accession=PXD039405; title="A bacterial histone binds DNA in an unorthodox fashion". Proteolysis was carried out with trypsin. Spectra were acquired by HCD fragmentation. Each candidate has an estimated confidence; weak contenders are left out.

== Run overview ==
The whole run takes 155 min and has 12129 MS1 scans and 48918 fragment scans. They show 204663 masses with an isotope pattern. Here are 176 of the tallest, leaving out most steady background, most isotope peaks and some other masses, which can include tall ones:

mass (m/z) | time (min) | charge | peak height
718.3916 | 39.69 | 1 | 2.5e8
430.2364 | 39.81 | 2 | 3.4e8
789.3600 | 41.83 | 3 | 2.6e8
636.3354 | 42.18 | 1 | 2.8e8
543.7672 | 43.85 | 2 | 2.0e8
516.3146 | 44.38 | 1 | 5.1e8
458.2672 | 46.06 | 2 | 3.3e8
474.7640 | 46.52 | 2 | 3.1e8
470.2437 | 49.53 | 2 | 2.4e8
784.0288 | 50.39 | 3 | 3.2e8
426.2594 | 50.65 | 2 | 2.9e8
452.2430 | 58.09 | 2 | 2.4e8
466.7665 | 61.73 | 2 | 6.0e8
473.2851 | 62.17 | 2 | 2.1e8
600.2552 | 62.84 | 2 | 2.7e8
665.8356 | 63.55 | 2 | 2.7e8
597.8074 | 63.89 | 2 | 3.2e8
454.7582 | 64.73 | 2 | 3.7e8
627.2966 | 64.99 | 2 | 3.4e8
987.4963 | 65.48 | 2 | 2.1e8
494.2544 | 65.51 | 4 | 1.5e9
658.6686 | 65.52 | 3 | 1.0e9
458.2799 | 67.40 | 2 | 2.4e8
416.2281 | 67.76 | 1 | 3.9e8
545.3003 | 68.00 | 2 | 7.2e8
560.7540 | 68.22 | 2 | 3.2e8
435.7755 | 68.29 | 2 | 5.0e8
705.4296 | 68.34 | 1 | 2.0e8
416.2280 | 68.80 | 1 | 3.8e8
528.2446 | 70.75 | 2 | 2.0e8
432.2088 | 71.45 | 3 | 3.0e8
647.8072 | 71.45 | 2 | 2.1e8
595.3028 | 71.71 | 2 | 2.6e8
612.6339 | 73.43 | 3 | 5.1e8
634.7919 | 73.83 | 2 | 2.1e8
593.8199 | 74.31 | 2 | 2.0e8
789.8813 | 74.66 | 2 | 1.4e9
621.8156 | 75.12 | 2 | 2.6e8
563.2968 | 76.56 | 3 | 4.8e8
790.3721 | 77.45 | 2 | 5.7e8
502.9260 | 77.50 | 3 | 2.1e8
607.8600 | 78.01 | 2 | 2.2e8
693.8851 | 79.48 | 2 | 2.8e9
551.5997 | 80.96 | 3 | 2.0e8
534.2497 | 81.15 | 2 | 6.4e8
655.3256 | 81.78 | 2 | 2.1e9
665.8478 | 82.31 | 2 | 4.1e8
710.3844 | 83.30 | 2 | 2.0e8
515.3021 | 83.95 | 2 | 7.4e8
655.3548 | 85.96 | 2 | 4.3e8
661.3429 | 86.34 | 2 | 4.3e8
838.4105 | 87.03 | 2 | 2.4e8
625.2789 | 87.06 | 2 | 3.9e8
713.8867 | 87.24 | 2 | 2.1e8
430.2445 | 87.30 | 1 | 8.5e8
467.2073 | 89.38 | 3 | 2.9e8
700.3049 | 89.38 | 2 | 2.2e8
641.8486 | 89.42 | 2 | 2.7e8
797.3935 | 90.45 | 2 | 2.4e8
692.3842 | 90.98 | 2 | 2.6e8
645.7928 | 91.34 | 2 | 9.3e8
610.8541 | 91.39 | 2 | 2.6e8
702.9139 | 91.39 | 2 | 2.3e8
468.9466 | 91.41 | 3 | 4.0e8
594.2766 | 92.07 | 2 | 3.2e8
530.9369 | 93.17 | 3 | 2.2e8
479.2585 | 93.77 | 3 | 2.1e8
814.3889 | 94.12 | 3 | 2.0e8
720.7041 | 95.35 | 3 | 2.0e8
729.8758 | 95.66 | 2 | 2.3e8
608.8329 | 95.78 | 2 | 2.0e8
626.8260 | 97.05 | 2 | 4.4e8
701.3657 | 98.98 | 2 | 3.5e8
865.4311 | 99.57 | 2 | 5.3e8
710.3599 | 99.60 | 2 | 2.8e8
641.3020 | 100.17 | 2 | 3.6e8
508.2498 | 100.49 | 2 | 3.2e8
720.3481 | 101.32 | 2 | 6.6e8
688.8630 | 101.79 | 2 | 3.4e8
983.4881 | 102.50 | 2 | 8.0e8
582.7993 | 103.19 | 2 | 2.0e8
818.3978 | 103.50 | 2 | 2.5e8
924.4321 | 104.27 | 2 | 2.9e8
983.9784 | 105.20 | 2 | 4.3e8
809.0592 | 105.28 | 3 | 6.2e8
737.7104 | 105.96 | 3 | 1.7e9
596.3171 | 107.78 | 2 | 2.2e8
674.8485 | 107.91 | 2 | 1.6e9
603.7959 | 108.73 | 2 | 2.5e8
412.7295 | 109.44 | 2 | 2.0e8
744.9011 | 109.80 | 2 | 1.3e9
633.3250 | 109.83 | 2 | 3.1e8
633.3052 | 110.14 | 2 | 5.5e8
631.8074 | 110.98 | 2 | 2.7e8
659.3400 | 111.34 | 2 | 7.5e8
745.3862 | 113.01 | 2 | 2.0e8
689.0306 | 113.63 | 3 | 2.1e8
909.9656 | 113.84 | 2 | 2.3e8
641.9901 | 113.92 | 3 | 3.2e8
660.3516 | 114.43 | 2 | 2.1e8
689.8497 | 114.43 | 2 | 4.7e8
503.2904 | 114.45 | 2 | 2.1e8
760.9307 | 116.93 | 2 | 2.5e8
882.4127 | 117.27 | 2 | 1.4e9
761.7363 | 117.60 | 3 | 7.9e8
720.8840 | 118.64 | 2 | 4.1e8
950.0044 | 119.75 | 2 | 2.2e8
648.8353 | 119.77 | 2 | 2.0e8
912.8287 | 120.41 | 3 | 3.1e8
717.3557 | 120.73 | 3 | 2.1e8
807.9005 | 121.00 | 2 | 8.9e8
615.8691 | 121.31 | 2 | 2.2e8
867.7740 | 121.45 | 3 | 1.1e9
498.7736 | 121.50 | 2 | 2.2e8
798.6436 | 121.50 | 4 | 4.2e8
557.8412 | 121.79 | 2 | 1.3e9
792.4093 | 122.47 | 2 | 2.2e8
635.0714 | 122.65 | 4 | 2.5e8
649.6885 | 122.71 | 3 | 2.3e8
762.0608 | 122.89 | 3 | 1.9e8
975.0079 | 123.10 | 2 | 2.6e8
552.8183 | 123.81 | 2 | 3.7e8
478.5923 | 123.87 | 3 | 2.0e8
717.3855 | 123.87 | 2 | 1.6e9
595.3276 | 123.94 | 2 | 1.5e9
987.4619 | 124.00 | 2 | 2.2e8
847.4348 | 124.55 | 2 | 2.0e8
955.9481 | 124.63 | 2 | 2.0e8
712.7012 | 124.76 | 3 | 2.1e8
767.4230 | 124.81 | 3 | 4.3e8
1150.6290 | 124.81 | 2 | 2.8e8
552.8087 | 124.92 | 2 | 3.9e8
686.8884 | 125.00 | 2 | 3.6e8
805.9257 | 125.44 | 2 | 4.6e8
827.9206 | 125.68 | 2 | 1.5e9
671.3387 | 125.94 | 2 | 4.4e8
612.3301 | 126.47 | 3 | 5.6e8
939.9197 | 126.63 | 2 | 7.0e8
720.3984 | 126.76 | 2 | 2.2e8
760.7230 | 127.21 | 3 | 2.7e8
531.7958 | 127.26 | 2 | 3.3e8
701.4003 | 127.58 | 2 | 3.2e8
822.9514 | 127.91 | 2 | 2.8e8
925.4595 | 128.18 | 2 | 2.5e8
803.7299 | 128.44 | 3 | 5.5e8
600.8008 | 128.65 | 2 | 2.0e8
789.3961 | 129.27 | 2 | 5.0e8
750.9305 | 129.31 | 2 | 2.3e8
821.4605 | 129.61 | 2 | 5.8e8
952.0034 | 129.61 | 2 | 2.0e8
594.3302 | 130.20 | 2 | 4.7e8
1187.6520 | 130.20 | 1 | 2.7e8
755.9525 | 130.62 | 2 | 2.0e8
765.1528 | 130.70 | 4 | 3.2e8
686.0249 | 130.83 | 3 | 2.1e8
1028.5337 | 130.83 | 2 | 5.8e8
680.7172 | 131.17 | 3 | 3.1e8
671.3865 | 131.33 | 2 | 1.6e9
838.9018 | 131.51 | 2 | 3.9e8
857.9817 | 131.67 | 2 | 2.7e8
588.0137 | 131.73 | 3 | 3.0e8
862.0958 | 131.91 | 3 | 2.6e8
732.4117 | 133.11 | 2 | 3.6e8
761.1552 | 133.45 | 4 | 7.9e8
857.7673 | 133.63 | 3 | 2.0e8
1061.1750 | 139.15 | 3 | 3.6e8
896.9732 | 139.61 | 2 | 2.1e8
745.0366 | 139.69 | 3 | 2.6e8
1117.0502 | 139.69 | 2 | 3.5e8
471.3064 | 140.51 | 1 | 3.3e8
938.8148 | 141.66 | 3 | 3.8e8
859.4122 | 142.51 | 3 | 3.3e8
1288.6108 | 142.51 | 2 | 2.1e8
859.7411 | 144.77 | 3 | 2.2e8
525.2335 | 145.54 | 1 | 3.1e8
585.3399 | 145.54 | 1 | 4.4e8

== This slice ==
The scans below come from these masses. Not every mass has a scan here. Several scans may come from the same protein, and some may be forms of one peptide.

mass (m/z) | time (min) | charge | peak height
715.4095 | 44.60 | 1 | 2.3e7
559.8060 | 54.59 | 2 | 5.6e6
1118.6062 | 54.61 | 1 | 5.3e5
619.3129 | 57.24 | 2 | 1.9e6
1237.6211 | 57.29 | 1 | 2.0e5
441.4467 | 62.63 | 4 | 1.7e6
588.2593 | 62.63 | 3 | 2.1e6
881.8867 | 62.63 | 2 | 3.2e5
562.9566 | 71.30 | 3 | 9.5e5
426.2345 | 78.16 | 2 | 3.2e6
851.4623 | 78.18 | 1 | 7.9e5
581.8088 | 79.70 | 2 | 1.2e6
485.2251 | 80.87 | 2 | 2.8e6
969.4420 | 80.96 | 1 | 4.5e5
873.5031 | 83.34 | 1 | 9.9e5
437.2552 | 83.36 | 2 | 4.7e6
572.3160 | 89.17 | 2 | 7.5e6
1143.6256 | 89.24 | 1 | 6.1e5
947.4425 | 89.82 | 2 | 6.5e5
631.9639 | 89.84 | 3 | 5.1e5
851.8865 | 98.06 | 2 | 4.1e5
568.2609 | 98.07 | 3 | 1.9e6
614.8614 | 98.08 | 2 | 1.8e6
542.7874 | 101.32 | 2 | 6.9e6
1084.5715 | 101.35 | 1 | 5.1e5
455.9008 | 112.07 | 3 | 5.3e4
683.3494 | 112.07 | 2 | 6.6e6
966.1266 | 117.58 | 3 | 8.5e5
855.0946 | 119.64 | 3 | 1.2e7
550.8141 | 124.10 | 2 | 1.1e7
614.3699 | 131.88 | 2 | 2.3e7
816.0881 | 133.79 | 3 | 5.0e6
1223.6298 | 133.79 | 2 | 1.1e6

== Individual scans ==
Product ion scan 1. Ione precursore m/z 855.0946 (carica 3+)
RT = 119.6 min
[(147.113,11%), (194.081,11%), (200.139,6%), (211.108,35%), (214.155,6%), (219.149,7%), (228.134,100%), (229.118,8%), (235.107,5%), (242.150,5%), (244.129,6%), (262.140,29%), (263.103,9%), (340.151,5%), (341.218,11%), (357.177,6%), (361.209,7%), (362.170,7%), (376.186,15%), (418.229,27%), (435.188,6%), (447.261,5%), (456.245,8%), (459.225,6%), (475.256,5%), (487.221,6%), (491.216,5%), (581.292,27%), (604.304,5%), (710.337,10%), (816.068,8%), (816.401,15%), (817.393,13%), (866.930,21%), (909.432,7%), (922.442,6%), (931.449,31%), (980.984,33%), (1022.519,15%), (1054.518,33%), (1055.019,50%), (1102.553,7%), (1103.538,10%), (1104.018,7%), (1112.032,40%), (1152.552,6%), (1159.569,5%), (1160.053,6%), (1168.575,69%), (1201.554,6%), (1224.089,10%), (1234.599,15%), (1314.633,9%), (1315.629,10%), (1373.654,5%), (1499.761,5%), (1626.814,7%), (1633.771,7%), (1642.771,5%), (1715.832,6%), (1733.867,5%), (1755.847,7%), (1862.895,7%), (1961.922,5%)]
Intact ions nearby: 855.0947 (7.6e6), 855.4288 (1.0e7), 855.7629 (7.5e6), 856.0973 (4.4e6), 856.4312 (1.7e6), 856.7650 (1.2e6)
Identified fragments: y1 +K = 147.113 | y2 +D = 262.140 | y3 +V = 361.209 | y4 +G = 418.229 | y5 +Y = 581.292 | y6 +E = 710.337 | y8 +AQ = 909.432 | y9 +L = 1022.519 | y11 +PD = 1234.599 | y14 +NER = 1633.771 | y14++ = 817.393 | y15++ +V = 866.930 | y16++ +E = 931.449 | y17++ +V = 980.984 | y18++ +F = 1054.518 | y19++ +D = 1112.032 | y20++ +L = 1168.575 | b2 +VQ = 228.134 | b3 +L = 341.218 | b4 +D = 456.245 | y2-H2O = 244.129 | y15-NH3 = 1715.832 | y16-H2O++ = 922.442 | y20-H2O++ = 1159.569 | y20-NH3++ = 1160.053 | y21-NH3++ = 1224.089 | b2-NH3 = 211.108 | a2 = 200.139 | int. QL-CO = 214.155 | int. LD = 229.118 | int. DF-CO = 235.107 | int. QL = 242.150 | int. DF = 263.103 | int. QLD = 357.177 | int. DFV = 362.170 | int. LDF = 376.186 | int. YGVD = 435.188 | int. LDFV = 475.256 | int. DFVE = 491.216 | y18++ M+1 = 1055.019
Call: VQLDFVEVNERPDLAQEYGVDK (confidence 99%)

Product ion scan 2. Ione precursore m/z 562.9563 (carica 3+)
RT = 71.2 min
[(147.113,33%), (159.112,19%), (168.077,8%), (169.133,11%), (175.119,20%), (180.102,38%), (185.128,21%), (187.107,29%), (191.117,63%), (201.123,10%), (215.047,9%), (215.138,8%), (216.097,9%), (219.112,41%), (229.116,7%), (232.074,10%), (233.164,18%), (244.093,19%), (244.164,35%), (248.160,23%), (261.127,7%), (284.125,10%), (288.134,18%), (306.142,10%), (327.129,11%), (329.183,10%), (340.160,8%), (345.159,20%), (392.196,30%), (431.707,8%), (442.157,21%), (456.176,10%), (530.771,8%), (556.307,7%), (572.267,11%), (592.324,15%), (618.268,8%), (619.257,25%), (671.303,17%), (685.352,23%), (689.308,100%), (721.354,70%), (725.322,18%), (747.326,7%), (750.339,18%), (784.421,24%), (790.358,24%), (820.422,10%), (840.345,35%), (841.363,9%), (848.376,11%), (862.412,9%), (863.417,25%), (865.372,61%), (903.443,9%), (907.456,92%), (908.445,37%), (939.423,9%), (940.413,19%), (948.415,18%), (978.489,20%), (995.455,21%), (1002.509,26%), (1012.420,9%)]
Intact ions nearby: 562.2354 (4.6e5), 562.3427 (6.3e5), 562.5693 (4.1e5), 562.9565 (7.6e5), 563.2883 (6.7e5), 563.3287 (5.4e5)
Identified fragments: none made
Call: none found

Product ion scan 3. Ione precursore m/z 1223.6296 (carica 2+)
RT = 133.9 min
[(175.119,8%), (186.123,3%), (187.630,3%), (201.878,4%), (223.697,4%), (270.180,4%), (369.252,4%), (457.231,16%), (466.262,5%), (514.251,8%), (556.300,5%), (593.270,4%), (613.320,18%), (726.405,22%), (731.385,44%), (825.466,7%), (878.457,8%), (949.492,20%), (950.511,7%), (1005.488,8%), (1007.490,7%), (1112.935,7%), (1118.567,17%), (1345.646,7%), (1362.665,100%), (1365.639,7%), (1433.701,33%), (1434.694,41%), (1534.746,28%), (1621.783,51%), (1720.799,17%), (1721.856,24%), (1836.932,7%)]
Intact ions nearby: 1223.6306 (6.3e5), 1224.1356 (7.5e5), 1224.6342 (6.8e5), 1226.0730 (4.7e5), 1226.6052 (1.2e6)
Identified fragments: y1 +R = 175.119 | y6 = 731.385 | y7 +F = 878.457 | y8 +A = 949.492 | y12 = 1362.665 | y13 +A = 1433.701 | y14 +T = 1534.746 | y15 +S = 1621.783 | b3 +GVI = 270.180 | b4 +V = 369.252 | b6 +DE = 613.320 | b7 +L = 726.405 | b8 +V = 825.466 | y12-NH3 = 1345.646 | b5-H2O = 466.262 | int. IVDE = 457.231 | y13 M+1 = 1434.694
Call: GVIVDELVSTAPNAMAFPSMQIR (confidence 99%)

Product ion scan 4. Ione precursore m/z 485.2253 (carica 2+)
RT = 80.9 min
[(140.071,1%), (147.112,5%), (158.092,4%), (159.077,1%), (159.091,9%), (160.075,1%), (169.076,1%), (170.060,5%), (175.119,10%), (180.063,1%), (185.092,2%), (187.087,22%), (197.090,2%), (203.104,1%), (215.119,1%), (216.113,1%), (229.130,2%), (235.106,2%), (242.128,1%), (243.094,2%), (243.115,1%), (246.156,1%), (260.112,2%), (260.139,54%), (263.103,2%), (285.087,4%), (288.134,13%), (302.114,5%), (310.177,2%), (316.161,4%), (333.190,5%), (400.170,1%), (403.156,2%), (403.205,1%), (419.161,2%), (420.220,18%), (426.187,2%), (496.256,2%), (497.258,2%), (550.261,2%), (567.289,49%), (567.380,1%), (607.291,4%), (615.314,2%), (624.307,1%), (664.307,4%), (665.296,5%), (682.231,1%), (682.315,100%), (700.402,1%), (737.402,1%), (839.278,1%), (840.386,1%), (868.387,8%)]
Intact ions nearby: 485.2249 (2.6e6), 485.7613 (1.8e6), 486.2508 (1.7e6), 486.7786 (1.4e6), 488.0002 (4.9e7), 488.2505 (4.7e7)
Identified fragments: y1 +R = 175.119 | y2 +A = 246.156 | y3 +S = 333.190 | y4 +S = 420.220 | y5 +F = 567.289 | y6 +D = 682.315 | y7 +W = 868.387 | b2 +TW = 288.134 | y1-NH3 = 158.092 | y2-NH3 = 229.130 | y3-NH3 = 316.161 | y5-NH3 = 550.261 | y6-H2O = 664.307 | y7-NH3++ = 426.187 | a2 = 260.139 | int. SA = 159.077 | int. FS = 235.106 | int. DF = 263.103 | int. WD = 302.114 | Imm-W = 159.091
Call: TWDFSSAR (confidence 99%)

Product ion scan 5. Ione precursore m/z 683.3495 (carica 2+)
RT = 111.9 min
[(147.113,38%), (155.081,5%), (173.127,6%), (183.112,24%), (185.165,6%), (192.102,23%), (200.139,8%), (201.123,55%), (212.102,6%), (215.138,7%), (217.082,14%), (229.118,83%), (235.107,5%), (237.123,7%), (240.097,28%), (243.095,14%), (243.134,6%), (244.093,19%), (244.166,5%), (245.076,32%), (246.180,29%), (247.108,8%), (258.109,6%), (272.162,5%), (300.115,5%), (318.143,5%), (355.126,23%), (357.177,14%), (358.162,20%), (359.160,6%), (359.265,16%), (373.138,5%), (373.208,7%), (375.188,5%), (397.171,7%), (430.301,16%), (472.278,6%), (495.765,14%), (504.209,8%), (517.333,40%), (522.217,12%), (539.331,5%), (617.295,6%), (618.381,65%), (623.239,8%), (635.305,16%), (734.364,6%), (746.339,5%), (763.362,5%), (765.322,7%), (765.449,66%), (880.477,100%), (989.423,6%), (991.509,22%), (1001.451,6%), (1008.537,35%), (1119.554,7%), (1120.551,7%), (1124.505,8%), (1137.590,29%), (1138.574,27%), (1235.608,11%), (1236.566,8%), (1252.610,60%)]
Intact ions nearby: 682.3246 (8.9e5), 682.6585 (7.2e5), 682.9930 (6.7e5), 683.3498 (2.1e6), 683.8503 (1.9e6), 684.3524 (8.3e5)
Identified fragments: y1 +K = 147.113 | y2 +V = 246.180 | y3 +L = 359.265 | y4 +A = 430.301 | y5 +S = 517.333 | y6 +T = 618.381 | y7 +F = 765.449 | y8 +D = 880.477 | y9 +Q = 1008.537 | y11 +DE = 1252.610 | b2 +ID = 229.118 | b3 +E = 358.162 | y9-NH3 = 991.509 | y9-H2O++ = 495.765 | y10-NH3 = 1120.551 | b9-H2O = 989.423 | a2 = 201.123 | int. DE-CO = 217.082 | int. EQ-H2O = 240.097 | int. QD = 244.093 | int. DE = 245.076 | int. EQ = 258.109 | int. SAL = 272.162 | int. DEQ-H2O = 355.126 | int. DEQ = 373.138 | int. TSAL = 373.208
Call: IDEQDFTSALVK (confidence 99%)

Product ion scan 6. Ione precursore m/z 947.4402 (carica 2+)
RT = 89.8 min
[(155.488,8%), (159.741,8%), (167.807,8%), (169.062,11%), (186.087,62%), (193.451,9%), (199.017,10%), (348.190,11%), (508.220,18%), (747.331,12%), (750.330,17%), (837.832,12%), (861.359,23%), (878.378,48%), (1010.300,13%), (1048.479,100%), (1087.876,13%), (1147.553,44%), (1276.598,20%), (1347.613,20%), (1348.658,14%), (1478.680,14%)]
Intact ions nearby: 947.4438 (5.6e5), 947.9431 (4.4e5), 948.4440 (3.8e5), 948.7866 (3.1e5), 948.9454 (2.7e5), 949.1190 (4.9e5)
Identified fragments: y3 +NSK = 348.190 | y4 +C(cam) = 508.220 | y6 +NQ = 750.330 | y7 +Q = 878.378 | y9 +GI = 1048.479 | y10 +V = 1147.553 | y11 +E = 1276.598 | y12 +A = 1347.613 | b2 +GQ = 186.087 | b7 = 747.331 | y7-NH3 = 861.359 | b2-NH3 = 169.062
Call: GQVDFAEVGIQNQC(cam)NSK (confidence 99%)

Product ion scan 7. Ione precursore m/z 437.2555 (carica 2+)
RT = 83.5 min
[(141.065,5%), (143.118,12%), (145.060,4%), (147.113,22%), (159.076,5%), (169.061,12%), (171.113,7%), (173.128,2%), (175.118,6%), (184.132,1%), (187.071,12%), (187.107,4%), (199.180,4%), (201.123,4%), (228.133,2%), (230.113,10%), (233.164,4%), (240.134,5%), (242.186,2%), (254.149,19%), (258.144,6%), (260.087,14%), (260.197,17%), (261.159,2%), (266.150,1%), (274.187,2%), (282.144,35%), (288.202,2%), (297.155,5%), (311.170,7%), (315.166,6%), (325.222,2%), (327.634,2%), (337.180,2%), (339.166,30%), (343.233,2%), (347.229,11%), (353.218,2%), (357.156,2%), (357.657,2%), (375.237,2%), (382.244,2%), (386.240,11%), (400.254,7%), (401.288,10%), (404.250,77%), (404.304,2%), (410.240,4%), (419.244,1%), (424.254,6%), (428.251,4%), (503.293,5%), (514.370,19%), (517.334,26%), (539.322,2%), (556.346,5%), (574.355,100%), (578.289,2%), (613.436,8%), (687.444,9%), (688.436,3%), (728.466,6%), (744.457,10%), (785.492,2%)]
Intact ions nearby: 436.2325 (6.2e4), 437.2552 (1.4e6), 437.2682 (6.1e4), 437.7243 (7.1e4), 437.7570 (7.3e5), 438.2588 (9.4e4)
Identified fragments: y1 +K = 147.113 | y2 +L = 260.197 | y3 +S = 347.229 | y4 +G = 404.250 | y5 +L = 517.334 | y6 +G = 574.355 | y7 +L = 687.444 | y8 +G = 744.457 | b2 +EG = 187.071 | y2-H2O = 242.186 | y4-H2O = 386.240 | y6-H2O = 556.346 | b2-H2O = 169.061 | b3-H2O = 282.144 | b4-H2O = 339.166 | a2 = 159.076 | precursor-H2O++ = 428.251 | int. GL-CO = 143.118 | int. GS = 145.060 | int. GL = 171.113 | int. SL-CO = 173.128 | int. SL = 201.123 | int. GLG = 228.133 | int. LGS-H2O = 240.134 | int. LGS = 258.144 | int. GLGS = 315.166
Call: EGLGLGSLK (confidence 99%)

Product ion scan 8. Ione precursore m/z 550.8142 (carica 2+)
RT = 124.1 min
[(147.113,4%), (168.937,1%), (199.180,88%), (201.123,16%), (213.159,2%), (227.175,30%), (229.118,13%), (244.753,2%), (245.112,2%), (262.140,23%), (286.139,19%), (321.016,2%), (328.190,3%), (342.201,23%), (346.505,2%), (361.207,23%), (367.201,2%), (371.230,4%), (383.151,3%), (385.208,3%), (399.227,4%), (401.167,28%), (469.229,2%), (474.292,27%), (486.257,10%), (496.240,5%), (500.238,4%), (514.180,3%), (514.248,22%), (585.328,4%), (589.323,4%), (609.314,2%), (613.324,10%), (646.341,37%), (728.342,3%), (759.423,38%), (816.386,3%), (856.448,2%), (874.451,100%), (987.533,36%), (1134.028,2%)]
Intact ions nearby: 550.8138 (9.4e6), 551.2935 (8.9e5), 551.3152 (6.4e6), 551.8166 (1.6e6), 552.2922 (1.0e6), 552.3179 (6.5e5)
Identified fragments: y1 +K = 147.113 | y2 +D = 262.140 | y3 +V = 361.207 | y4 +L = 474.292 | y5 +D = 589.323 | y6 +G = 646.341 | y7 +L = 759.423 | y8 +D = 874.451 | y9 +L = 987.533 | b2 +IL = 227.175 | b3 +D = 342.201 | y2-NH3 = 245.112 | y8-H2O = 856.448 | a2 = 199.180 | int. LD-CO = 201.123 | int. LV = 213.159 | int. LD = 229.118 | int. DLG = 286.139 | int. GDLV = 385.208 | int. DLGD = 401.167
Call: ILDLGDLVDK (confidence 70%) or ILDIGDLVDK (confidence 25%)

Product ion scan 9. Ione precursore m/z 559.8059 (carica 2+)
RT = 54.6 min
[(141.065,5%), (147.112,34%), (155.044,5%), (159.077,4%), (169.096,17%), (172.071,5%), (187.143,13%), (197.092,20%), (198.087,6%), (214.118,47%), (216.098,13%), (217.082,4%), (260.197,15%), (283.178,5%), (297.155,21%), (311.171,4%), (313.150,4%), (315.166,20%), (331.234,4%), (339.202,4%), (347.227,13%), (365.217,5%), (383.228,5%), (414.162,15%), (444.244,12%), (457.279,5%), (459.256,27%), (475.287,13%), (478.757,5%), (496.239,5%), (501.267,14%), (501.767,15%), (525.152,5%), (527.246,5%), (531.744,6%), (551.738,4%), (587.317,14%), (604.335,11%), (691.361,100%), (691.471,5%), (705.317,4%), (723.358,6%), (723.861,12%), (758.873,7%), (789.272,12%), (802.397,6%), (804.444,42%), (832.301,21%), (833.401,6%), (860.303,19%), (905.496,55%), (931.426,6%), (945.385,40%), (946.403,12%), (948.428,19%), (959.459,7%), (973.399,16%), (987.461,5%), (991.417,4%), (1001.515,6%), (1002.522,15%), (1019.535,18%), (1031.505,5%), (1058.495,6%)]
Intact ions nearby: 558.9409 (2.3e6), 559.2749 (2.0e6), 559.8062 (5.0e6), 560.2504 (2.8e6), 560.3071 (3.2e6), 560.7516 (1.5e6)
Identified fragments: y1 +K = 147.112 | y2 +I = 260.197 | y3 +S = 347.227 | y4 +Q = 475.287 | y5 +E = 604.335 | y6 +S = 691.361 | y7 +L = 804.444 | y8 +T = 905.496 | y9 +N = 1019.535 | b2 +VN = 214.118 | b3 +T = 315.166 | y4-H2O = 457.279 | y8-H2O++ = 444.244 | y9-H2O = 1001.515 | y9-H2O++ = 501.267 | b2-NH3 = 197.092 | b3-H2O = 297.155 | int. NT-H2O = 198.087 | int. NT = 216.098 | int. SE = 217.082 | y9-H2O++ M+1 = 501.767
Call: VNTLSEQSIK (confidence 99%)
Probable second peptide in the scan: GTAVRPFDDEGAPSQK/3 at m/z 558.94, with b2 = 159.077 | y4 = 459.256 | y6 = 587.317 | y9 = 946.403 | b9 = 959.459

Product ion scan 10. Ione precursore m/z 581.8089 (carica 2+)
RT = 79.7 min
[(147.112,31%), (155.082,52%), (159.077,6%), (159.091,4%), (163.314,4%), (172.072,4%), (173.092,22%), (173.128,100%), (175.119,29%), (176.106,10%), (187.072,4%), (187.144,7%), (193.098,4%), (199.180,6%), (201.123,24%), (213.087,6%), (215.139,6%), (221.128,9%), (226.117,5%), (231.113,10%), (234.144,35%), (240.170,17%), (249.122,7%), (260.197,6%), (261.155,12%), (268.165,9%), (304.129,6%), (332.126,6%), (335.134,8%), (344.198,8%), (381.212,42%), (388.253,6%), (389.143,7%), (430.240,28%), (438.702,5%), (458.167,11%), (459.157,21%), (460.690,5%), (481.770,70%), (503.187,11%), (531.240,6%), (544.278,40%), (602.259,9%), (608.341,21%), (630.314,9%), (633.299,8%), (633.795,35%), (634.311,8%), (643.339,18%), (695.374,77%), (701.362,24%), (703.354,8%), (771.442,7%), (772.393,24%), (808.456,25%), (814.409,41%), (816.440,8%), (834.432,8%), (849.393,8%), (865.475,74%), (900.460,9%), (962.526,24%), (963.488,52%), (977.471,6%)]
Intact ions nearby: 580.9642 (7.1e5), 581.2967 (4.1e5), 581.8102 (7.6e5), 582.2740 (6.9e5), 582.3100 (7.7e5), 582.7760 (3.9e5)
Identified fragments: y1 +K = 147.112 | y2 +L = 260.197 | y3 +Q = 388.253 | y5 +GY = 608.341 | y6 +S = 695.374 | y7 +L = 808.456 | y8 +G = 865.475 | y9 +P = 962.526 | y9++ = 481.770 | a2 = 173.092 | int. APG = 226.117 | int. PGL = 268.165
Call: EAPGLSGYQLK (confidence 99%)

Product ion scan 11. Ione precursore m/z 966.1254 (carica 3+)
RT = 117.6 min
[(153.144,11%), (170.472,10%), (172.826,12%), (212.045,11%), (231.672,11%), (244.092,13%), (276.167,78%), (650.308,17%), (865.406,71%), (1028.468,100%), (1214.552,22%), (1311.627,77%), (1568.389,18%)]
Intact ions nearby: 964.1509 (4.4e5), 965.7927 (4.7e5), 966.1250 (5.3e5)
Identified fragments: y2 +TR = 276.167 | y6 = 650.308 | y8 +SQ = 865.406 | y9 +Y = 1028.468 | y11 +SV = 1214.552 | y12 +P = 1311.627
Call: LSYEQVVASGYVSSNPSVYSQSTADTR selected as M+1 (confidence 55%)

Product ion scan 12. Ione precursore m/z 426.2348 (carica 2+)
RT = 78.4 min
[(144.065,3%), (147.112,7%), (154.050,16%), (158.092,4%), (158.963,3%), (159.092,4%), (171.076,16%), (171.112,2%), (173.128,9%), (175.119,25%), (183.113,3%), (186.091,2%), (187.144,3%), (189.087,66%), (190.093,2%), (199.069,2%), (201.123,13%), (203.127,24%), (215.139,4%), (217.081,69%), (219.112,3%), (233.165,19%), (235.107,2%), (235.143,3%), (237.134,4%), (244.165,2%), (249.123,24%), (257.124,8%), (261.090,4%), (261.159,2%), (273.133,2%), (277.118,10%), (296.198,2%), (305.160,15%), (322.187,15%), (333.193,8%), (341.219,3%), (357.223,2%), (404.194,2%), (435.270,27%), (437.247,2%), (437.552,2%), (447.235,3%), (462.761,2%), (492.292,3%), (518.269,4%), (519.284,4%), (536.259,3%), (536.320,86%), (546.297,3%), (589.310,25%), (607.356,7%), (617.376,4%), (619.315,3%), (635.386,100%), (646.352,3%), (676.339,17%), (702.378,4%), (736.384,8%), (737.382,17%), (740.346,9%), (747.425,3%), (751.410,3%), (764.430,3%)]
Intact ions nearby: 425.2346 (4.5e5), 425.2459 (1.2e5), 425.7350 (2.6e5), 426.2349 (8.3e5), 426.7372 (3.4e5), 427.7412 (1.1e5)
Identified fragments: y1 +R = 175.119 | y2 +F = 322.187 | y3 +L = 435.270 | y4 +T = 536.320 | y5 +V = 635.386 | y6 +E = 764.430 | b2 +SE = 217.081 | y1-NH3 = 158.092 | y2-NH3 = 305.160 | y5-H2O = 617.376 | b2-H2O = 199.069 | a2 = 189.087 | int. VT-CO = 173.128 | int. VT-H2O = 183.113 | int. TL-CO = 187.144 | int. VT = 201.123 | int. TL = 215.139 | int. LF-CO = 233.165 | int. LF = 261.159
Call: SEVTLFR (confidence 99%)

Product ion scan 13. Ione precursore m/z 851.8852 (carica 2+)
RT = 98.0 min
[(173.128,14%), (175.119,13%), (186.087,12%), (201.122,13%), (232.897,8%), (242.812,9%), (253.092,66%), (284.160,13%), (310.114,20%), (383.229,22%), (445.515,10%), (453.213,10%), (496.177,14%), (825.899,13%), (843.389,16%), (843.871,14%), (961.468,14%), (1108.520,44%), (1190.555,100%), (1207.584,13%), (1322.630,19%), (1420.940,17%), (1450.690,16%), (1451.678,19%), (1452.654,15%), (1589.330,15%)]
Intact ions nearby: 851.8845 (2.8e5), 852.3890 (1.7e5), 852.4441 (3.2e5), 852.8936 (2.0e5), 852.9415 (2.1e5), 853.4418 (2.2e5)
Identified fragments: y1 +R = 175.119 | y8 = 961.468 | y9 +F = 1108.520 | y10 +V = 1207.584 | y11 +D = 1322.630 | y13 +GA = 1450.690 | b2 +DH = 253.092 | b3 +G = 310.114 | b5 +AD = 496.177 | y10-NH3 = 1190.555 | precursor-NH3++ = 843.389
Call: DHGADVFTLDDVNER (confidence 99%)

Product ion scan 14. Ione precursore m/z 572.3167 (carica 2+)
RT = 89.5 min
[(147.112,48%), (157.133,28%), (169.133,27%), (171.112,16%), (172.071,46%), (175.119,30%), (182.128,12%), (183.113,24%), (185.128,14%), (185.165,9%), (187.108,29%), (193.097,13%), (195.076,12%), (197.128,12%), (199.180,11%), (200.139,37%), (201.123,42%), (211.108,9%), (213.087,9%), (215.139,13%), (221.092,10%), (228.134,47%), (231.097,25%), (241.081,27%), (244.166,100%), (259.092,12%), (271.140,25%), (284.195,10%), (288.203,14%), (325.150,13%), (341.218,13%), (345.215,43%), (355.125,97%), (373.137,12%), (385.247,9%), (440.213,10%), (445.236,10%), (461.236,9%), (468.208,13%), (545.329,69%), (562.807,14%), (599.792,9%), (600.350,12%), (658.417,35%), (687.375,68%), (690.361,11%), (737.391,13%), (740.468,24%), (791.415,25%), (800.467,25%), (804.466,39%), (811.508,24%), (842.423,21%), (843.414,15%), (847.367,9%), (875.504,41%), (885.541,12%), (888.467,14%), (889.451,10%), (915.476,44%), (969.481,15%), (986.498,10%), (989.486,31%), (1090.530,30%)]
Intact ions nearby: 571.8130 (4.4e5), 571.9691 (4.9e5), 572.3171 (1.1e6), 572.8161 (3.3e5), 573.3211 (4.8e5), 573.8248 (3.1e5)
Identified fragments: y1 +K = 147.112 | y2 +P = 244.166 | y3 +T = 345.215 | y5 +SI = 545.329 | y6 +I = 658.417 | y8 +NL = 885.541 | b2 +EE = 259.092 | b3 +N = 373.137 | b2-H2O = 241.081 | b3-H2O = 355.125 | b4-H2O = 468.208 | a2 = 231.097 | int. NLI = 341.218
Call: EENLISITPK (confidence 99%)

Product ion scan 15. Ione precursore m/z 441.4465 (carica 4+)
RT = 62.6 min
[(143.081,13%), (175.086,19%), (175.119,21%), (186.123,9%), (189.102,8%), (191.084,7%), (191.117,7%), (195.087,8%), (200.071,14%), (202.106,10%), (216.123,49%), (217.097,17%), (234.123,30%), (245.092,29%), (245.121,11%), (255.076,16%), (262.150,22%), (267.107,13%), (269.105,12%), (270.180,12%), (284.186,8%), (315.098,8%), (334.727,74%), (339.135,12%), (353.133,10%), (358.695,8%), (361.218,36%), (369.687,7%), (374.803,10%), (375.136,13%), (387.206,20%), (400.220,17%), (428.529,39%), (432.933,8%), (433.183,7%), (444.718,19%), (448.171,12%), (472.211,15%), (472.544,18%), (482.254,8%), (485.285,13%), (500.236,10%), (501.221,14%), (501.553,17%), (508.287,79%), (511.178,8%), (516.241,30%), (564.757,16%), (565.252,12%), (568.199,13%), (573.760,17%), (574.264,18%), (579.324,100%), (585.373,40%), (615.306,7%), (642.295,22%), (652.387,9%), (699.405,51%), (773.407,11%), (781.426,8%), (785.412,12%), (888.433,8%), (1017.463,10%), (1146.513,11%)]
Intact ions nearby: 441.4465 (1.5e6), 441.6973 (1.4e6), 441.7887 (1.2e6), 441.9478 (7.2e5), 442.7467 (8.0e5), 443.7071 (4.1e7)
Identified fragments: y1 +R = 175.119 | y2 +S = 262.150 | y3 +V = 361.218 | y4 +F = 508.287 | y5 +A = 579.324 | y6++ +H = 358.695 | y7 +G = 773.407 | y7++ = 387.206 | y8 +D = 888.433 | y8++ = 444.718 | y9 +E = 1017.463 | y10 +E = 1146.513 | y10++ = 573.760 | y11++ +H = 642.295 | y11+++ = 428.529 | y12+++ +M = 472.211 | y13+++ +S = 501.221 | y2-NH3 = 245.121 | y9-H2O++ = 500.236 | y10-H2O++ = 564.757 | y10-NH3++ = 565.252 | b2-NH3 = 245.092 | a2 = 234.123 | int. GH = 195.087 | int. HE = 267.107 | int. MH = 269.105 | int. HEED = 511.178 | y12+++ M+1 = 472.544 | y13+++ M+1 = 501.553 | y10++ M+1 = 574.264
Call: NFSMHEEDGHAFVSR (confidence 99%)

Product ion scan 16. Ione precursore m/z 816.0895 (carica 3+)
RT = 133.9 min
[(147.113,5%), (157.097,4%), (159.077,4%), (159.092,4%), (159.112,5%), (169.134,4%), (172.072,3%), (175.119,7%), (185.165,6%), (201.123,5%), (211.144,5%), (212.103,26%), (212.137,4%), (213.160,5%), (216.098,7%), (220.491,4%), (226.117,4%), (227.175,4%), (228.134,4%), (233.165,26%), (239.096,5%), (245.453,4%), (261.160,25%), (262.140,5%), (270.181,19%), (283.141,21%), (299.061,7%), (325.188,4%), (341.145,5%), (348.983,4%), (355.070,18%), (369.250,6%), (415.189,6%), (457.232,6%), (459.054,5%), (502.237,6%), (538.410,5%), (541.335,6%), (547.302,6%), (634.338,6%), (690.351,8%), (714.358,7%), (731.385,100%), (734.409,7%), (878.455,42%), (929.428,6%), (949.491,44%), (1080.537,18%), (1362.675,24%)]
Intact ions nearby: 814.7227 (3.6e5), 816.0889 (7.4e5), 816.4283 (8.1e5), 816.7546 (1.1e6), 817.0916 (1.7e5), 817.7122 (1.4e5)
The same neutral mass as scan 3, in a different charge state and at about the same time. Recurring here: scan 3's b3, b4, y1, y6, y7, y8 and y12.
Identified fragments: y1 +R = 175.119 | y4 +MQI = 547.302 | y5 +S = 634.338 | y6 +P = 731.385 | y7 +F = 878.455 | y8 +A = 949.491 | y9 +M = 1080.537 | y12 +PNA = 1362.675 | b2 +GV = 157.097 | b3 +I = 270.181 | b4 +V = 369.250 | y6-NH3 = 714.358 | int. VI-CO = 185.165 | int. PN = 212.103 | int. VI = 213.160 | int. APN = 283.141 | int. IVDE = 457.232
Call: GVIVDELVSTAPNAMAFPSMQIR (confidence 99%)

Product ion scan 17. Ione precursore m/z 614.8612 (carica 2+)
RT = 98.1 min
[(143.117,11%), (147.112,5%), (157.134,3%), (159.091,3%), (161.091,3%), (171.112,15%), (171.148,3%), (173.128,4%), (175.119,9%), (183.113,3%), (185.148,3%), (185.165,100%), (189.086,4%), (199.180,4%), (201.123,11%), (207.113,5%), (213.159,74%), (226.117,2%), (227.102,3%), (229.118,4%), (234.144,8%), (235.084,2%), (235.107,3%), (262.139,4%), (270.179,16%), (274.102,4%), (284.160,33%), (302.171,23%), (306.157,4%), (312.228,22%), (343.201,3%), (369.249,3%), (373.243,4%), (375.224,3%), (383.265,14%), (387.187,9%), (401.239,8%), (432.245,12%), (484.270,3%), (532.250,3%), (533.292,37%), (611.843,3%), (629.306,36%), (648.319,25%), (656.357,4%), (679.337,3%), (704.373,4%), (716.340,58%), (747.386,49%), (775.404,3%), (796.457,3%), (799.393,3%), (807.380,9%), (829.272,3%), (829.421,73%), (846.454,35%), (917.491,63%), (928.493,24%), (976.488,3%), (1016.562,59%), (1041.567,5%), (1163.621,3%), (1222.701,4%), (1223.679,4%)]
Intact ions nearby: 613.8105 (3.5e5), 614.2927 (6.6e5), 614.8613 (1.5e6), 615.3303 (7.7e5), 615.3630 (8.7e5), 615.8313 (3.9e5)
Identified fragments: y1 +K = 147.112 | y2 +D = 262.139 | y3 +L = 375.224 | y4 +G = 432.245 | y5 +T = 533.292 | y6 +D = 648.319 | y7 +V = 747.386 | y8 +V = 846.454 | y9 +A = 917.491 | y10 +V = 1016.562 | b2 +VI = 213.159 | b3 +V = 312.228 | b4 +A = 383.265 | y8-NH3 = 829.421 | a2 = 185.165 | int. VA-CO = 143.117 | int. VA = 171.112 | int. LD-CO = 201.123 | int. LD = 229.118 | int. VAV = 270.179 | int. DTG = 274.102 | int. VAVV = 369.249 | int. DTGL = 387.187
Call: VIVAVVDTGLDK (confidence 99%)

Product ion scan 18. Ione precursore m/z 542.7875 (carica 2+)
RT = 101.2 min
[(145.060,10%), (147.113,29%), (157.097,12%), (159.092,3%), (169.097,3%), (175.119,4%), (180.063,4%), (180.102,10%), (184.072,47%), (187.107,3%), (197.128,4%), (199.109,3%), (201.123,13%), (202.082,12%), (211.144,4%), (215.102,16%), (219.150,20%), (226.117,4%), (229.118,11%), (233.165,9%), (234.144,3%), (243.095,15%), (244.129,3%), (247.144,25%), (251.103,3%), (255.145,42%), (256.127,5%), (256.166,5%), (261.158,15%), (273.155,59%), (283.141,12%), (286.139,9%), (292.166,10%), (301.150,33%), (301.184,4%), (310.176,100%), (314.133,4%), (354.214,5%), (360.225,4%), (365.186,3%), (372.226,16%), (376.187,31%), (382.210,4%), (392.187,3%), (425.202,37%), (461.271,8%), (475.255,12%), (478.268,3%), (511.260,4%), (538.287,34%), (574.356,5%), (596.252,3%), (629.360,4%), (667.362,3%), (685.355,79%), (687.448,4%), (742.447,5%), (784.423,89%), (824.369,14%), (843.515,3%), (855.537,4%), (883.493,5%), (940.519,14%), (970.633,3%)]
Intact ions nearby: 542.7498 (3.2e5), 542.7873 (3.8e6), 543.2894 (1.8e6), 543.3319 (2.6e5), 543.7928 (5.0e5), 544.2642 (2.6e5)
Identified fragments: y1 +K = 147.113 | y2 +Y = 310.176 | y3 +D = 425.202 | y4 +L = 538.287 | y5 +F = 685.355 | y6 +V = 784.423 | y7 +V = 883.493 | y8 +G = 940.519 | b2 +GS = 145.060 | b3 +G = 202.082 | b4 +V = 301.150 | y2-H2O = 292.166 | b3-H2O = 184.072 | b4-H2O = 283.141 | b5-H2O = 382.210 | a4 = 273.155 | int. GV = 157.097 | int. LD-CO = 201.123 | int. VF-CO = 219.150 | int. SGV-H2O = 226.117 | int. LD = 229.118 | int. FL-CO = 233.165 | int. SGV = 244.129 | int. VF = 247.144 | int. GVV = 256.166 | int. FL = 261.158 | int. VFL = 360.225 | int. FLD = 376.187 | int. VFLD = 475.255
Call: GSGVVFLDYK (confidence 99%)

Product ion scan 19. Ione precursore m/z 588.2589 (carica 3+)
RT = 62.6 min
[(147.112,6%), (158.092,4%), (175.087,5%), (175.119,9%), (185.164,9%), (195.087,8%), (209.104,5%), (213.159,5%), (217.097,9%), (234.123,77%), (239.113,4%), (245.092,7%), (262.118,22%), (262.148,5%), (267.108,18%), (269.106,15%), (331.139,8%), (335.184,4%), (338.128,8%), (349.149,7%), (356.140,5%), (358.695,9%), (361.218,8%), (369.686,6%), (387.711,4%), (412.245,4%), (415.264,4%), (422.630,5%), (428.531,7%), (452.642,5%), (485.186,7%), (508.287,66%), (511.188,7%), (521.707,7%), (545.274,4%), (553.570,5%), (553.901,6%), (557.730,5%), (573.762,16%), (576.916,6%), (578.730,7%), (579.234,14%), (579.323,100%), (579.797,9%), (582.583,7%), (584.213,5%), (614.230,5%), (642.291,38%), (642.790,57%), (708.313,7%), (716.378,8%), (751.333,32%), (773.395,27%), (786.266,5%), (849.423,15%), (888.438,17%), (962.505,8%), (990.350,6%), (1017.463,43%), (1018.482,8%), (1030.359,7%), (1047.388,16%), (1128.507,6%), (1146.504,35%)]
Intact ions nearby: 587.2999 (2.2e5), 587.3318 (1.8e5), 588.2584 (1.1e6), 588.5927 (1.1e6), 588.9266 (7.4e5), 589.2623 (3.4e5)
Same neutral mass as scan 15, in a different charge state and at about the same time. The peaks in common include scan 15's y5, y6++, y7, y8, y9, y10, y10++ and y11++.
Identified fragments: y1 +R = 175.119 | y2 +S = 262.148 | y3 +V = 361.218 | y4 +F = 508.287 | y5 +A = 579.323 | y6 +H = 716.378 | y6++ = 358.695 | y7 +G = 773.395 | y8 +D = 888.438 | y9 +E = 1017.463 | y10 +E = 1146.504 | y10++ = 573.762 | y11++ +H = 642.291 | y13++ +SM = 751.333 | b2 +NF = 262.118 | b3 +S = 349.149 | b8 = 990.350 | b9 +G = 1047.388 | y1-NH3 = 158.092 | y10-H2O = 1128.507 | b2-NH3 = 245.092 | b3-H2O = 331.139 | b9-NH3 = 1030.359 | b10-NH3++ = 584.213 | a2 = 234.123 | precursor-NH3+++ = 582.583 | int. GH = 195.087 | int. HA = 209.104 | int. HE-CO = 239.113 | int. HE = 267.108 | int. MH = 269.106 | int. SMH-H2O = 338.128 | int. SMH = 356.140 | y11++ M+1 = 642.790
Call: NFSMHEEDGHAFVSR (confidence 99%)

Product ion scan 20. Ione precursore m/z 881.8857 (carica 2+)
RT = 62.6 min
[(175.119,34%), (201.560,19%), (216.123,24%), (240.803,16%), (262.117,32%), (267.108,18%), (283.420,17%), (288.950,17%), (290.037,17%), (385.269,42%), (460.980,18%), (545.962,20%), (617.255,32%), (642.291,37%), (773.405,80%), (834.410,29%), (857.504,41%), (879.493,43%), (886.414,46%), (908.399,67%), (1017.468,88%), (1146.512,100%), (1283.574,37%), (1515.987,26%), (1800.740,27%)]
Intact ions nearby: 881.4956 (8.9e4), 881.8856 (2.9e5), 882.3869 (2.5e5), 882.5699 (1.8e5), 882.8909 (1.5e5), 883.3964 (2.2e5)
The same neutral mass as scan 15, at another charge and at about the same time. Shared peaks include scan 15's y1, y7, y9, y10 and y11++.
Identified fragments: y1 +R = 175.119 | y7 = 773.405 | y9 +ED = 1017.468 | y10 +E = 1146.512 | y11 +H = 1283.574 | y11++ = 642.291 | b2 +NF = 262.117 | b5 +SMH = 617.255 | int. HE = 267.108
Call: NFSMHEEDGHAFVSR (confidence 90%)

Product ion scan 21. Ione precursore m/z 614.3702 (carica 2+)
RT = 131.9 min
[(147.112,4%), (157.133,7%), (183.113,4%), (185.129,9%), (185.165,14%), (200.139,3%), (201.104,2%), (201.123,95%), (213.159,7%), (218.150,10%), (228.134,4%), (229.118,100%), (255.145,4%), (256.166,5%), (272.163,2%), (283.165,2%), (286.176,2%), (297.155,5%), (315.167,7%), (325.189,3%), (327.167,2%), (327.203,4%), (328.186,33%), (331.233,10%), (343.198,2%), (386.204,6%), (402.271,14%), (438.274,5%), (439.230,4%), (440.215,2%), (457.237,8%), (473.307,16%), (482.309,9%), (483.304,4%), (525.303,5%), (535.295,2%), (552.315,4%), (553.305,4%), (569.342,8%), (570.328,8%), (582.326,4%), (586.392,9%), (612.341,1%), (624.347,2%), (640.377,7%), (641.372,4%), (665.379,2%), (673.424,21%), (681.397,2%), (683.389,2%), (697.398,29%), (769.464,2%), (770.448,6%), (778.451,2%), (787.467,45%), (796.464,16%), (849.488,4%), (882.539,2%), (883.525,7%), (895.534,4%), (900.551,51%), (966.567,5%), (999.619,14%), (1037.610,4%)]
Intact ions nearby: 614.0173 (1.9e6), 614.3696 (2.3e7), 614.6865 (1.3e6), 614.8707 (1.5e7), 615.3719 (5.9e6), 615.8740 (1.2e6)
Identified fragments: y1 +K = 147.112 | y2 +A = 218.150 | y3 +L = 331.233 | y4 +A = 402.271 | y5 +A = 473.307 | y6 +I = 586.392 | y7 +S = 673.424 | y8 +N = 787.467 | y9 +L = 900.551 | y10 +V = 999.619 | b2 +DL = 229.118 | b3 +V = 328.186 | y2-H2O = 200.139 | y9-H2O = 882.539 | y9-NH3 = 883.525 | a2 = 201.123 | int. IA-CO = 157.133 | int. IA = 185.129 | int. LV-CO = 185.165 | int. LV = 213.159 | int. LN = 228.134 | int. IAA = 256.166 | int. LNS-H2O = 297.155 | int. LNS = 315.167 | int. VLN = 327.203 | int. SIAA = 343.198 | int. NSIA = 386.204
Call: DLVLNSIAALAK (confidence 99%)

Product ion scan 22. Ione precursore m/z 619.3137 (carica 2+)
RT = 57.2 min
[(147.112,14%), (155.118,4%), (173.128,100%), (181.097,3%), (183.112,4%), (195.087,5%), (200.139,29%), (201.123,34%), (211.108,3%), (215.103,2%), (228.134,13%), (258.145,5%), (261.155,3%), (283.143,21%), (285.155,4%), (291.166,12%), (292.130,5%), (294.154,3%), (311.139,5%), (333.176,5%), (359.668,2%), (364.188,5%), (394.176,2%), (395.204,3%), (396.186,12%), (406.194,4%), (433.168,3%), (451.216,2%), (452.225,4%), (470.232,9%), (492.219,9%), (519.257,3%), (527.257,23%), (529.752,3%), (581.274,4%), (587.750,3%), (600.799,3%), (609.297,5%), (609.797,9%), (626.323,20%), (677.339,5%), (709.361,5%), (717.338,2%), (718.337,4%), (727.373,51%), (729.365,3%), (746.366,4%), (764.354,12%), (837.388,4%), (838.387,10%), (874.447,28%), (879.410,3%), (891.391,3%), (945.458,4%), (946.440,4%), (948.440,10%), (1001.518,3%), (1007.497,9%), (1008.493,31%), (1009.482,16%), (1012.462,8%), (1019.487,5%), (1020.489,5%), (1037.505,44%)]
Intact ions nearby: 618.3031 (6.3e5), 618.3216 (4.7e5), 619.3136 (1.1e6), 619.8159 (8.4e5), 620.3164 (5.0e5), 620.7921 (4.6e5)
Identified fragments: y1 +K = 147.112 | y3 +GE = 333.176 | y4 +H = 470.232 | y5 +G = 527.257 | y6 +V = 626.323 | y7 +T = 727.373 | y8 +F = 874.447 | y9 +Y = 1037.505 | y9++ = 519.257 | b2 +TV = 201.123 | b3 +Y = 364.188 | y2-H2O = 258.145 | y4-H2O = 452.225 | y6-NH3 = 609.297 | y7-H2O = 709.361 | y9-H2O = 1019.487 | y9-NH3 = 1020.489 | b2-H2O = 183.112 | a2 = 173.128 | int. GH = 195.087 | int. YF-CO = 283.143 | int. VGH = 294.154 | int. YF = 311.139 | int. TVGH = 395.204
Call: TVYFTVGHGEK (confidence 99%)

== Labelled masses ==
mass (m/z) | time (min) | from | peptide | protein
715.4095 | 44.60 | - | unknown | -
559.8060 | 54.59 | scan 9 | VNTLSEQSIK | gldG
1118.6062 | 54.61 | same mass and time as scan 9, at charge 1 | VNTLSEQSIK | gldG
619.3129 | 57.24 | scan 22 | TVYFTVGHGEK | gldG
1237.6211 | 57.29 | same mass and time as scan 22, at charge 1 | TVYFTVGHGEK | gldG
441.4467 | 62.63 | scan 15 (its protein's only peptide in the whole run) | NFSMHEEDGHAFVSR | fer (rests on one peptide)
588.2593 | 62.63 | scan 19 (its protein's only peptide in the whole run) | NFSMHEEDGHAFVSR | fer (rests on one peptide)
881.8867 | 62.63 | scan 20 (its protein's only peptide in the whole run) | NFSMHEEDGHAFVSR | fer (rests on one peptide)
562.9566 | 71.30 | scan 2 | unknown | -
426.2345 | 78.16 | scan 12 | SEVTLFR | gldG
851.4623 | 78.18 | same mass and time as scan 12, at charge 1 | SEVTLFR | gldG
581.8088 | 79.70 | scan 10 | EAPGLSGYQLK | Subtilisin like serine protease (Q6MK66)
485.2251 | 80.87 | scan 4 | TWDFSSAR | gldG
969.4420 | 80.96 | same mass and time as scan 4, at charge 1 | TWDFSSAR | gldG
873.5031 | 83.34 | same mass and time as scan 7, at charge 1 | EGLGLGSLK | gldG
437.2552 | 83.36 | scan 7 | EGLGLGSLK | gldG
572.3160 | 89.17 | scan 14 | EENLISITPK | gldG
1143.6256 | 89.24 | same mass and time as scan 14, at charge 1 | EENLISITPK | gldG
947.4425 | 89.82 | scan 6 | GQVDFAEVGIQNQC(cam)NSK | hutG
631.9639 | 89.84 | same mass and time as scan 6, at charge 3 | GQVDFAEVGIQNQC(cam)NSK | hutG
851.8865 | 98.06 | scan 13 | DHGADVFTLDDVNER | hutG
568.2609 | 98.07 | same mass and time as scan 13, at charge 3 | DHGADVFTLDDVNER | hutG
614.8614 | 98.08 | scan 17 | VIVAVVDTGLDK | Subtilisin like serine protease (Q6MK66)
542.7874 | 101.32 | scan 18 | GSGVVFLDYK | gldG
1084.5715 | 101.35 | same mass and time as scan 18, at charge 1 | GSGVVFLDYK | gldG
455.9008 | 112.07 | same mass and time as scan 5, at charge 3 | IDEQDFTSALVK | gldG
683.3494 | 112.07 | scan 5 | IDEQDFTSALVK | gldG
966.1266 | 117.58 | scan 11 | LSYEQVVASGYVSSNPSVYSQSTADTR selected as M+1 (uncertain) | Subtilisin like serine protease (Q6MK66), if the peptide is right
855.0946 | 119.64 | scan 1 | VQLDFVEVNERPDLAQEYGVDK | gldG
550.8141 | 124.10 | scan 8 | ILDLGDLVDK (I or L uncertain) | hutG
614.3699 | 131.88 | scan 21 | DLVLNSIAALAK | gldG
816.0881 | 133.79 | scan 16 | GVIVDELVSTAPNAMAFPSMQIR | gldG
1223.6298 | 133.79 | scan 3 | GVIVDELVSTAPNAMAFPSMQIR | gldG

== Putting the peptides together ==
- Scans 1, 3, 4, 5, 7, 9, 12, 14, 16, 18, 21 and 22: 11 peptides of ABC-type transport system involved in gliding motility (gldG, Q6MP41). These scans cover residues 94-111, 154-185, 194-205, 213-223, 230-238, 356-362, 375-397 and 447-468 of its 511 residues.
- Scans 6, 8 and 13: 3 peptides of Formimidoylglutamase (hutG, Q6MM35). These scans cover residues 91-100, 183-199 and 207-221 of its 319 residues.
- Scans 10 and 17: 2 peptides of Subtilisin like serine protease (Bd2545, Q6MK66). These scans cover residues 156-167 and 404-414 of its 628 residues. Scan 11 may belong here too.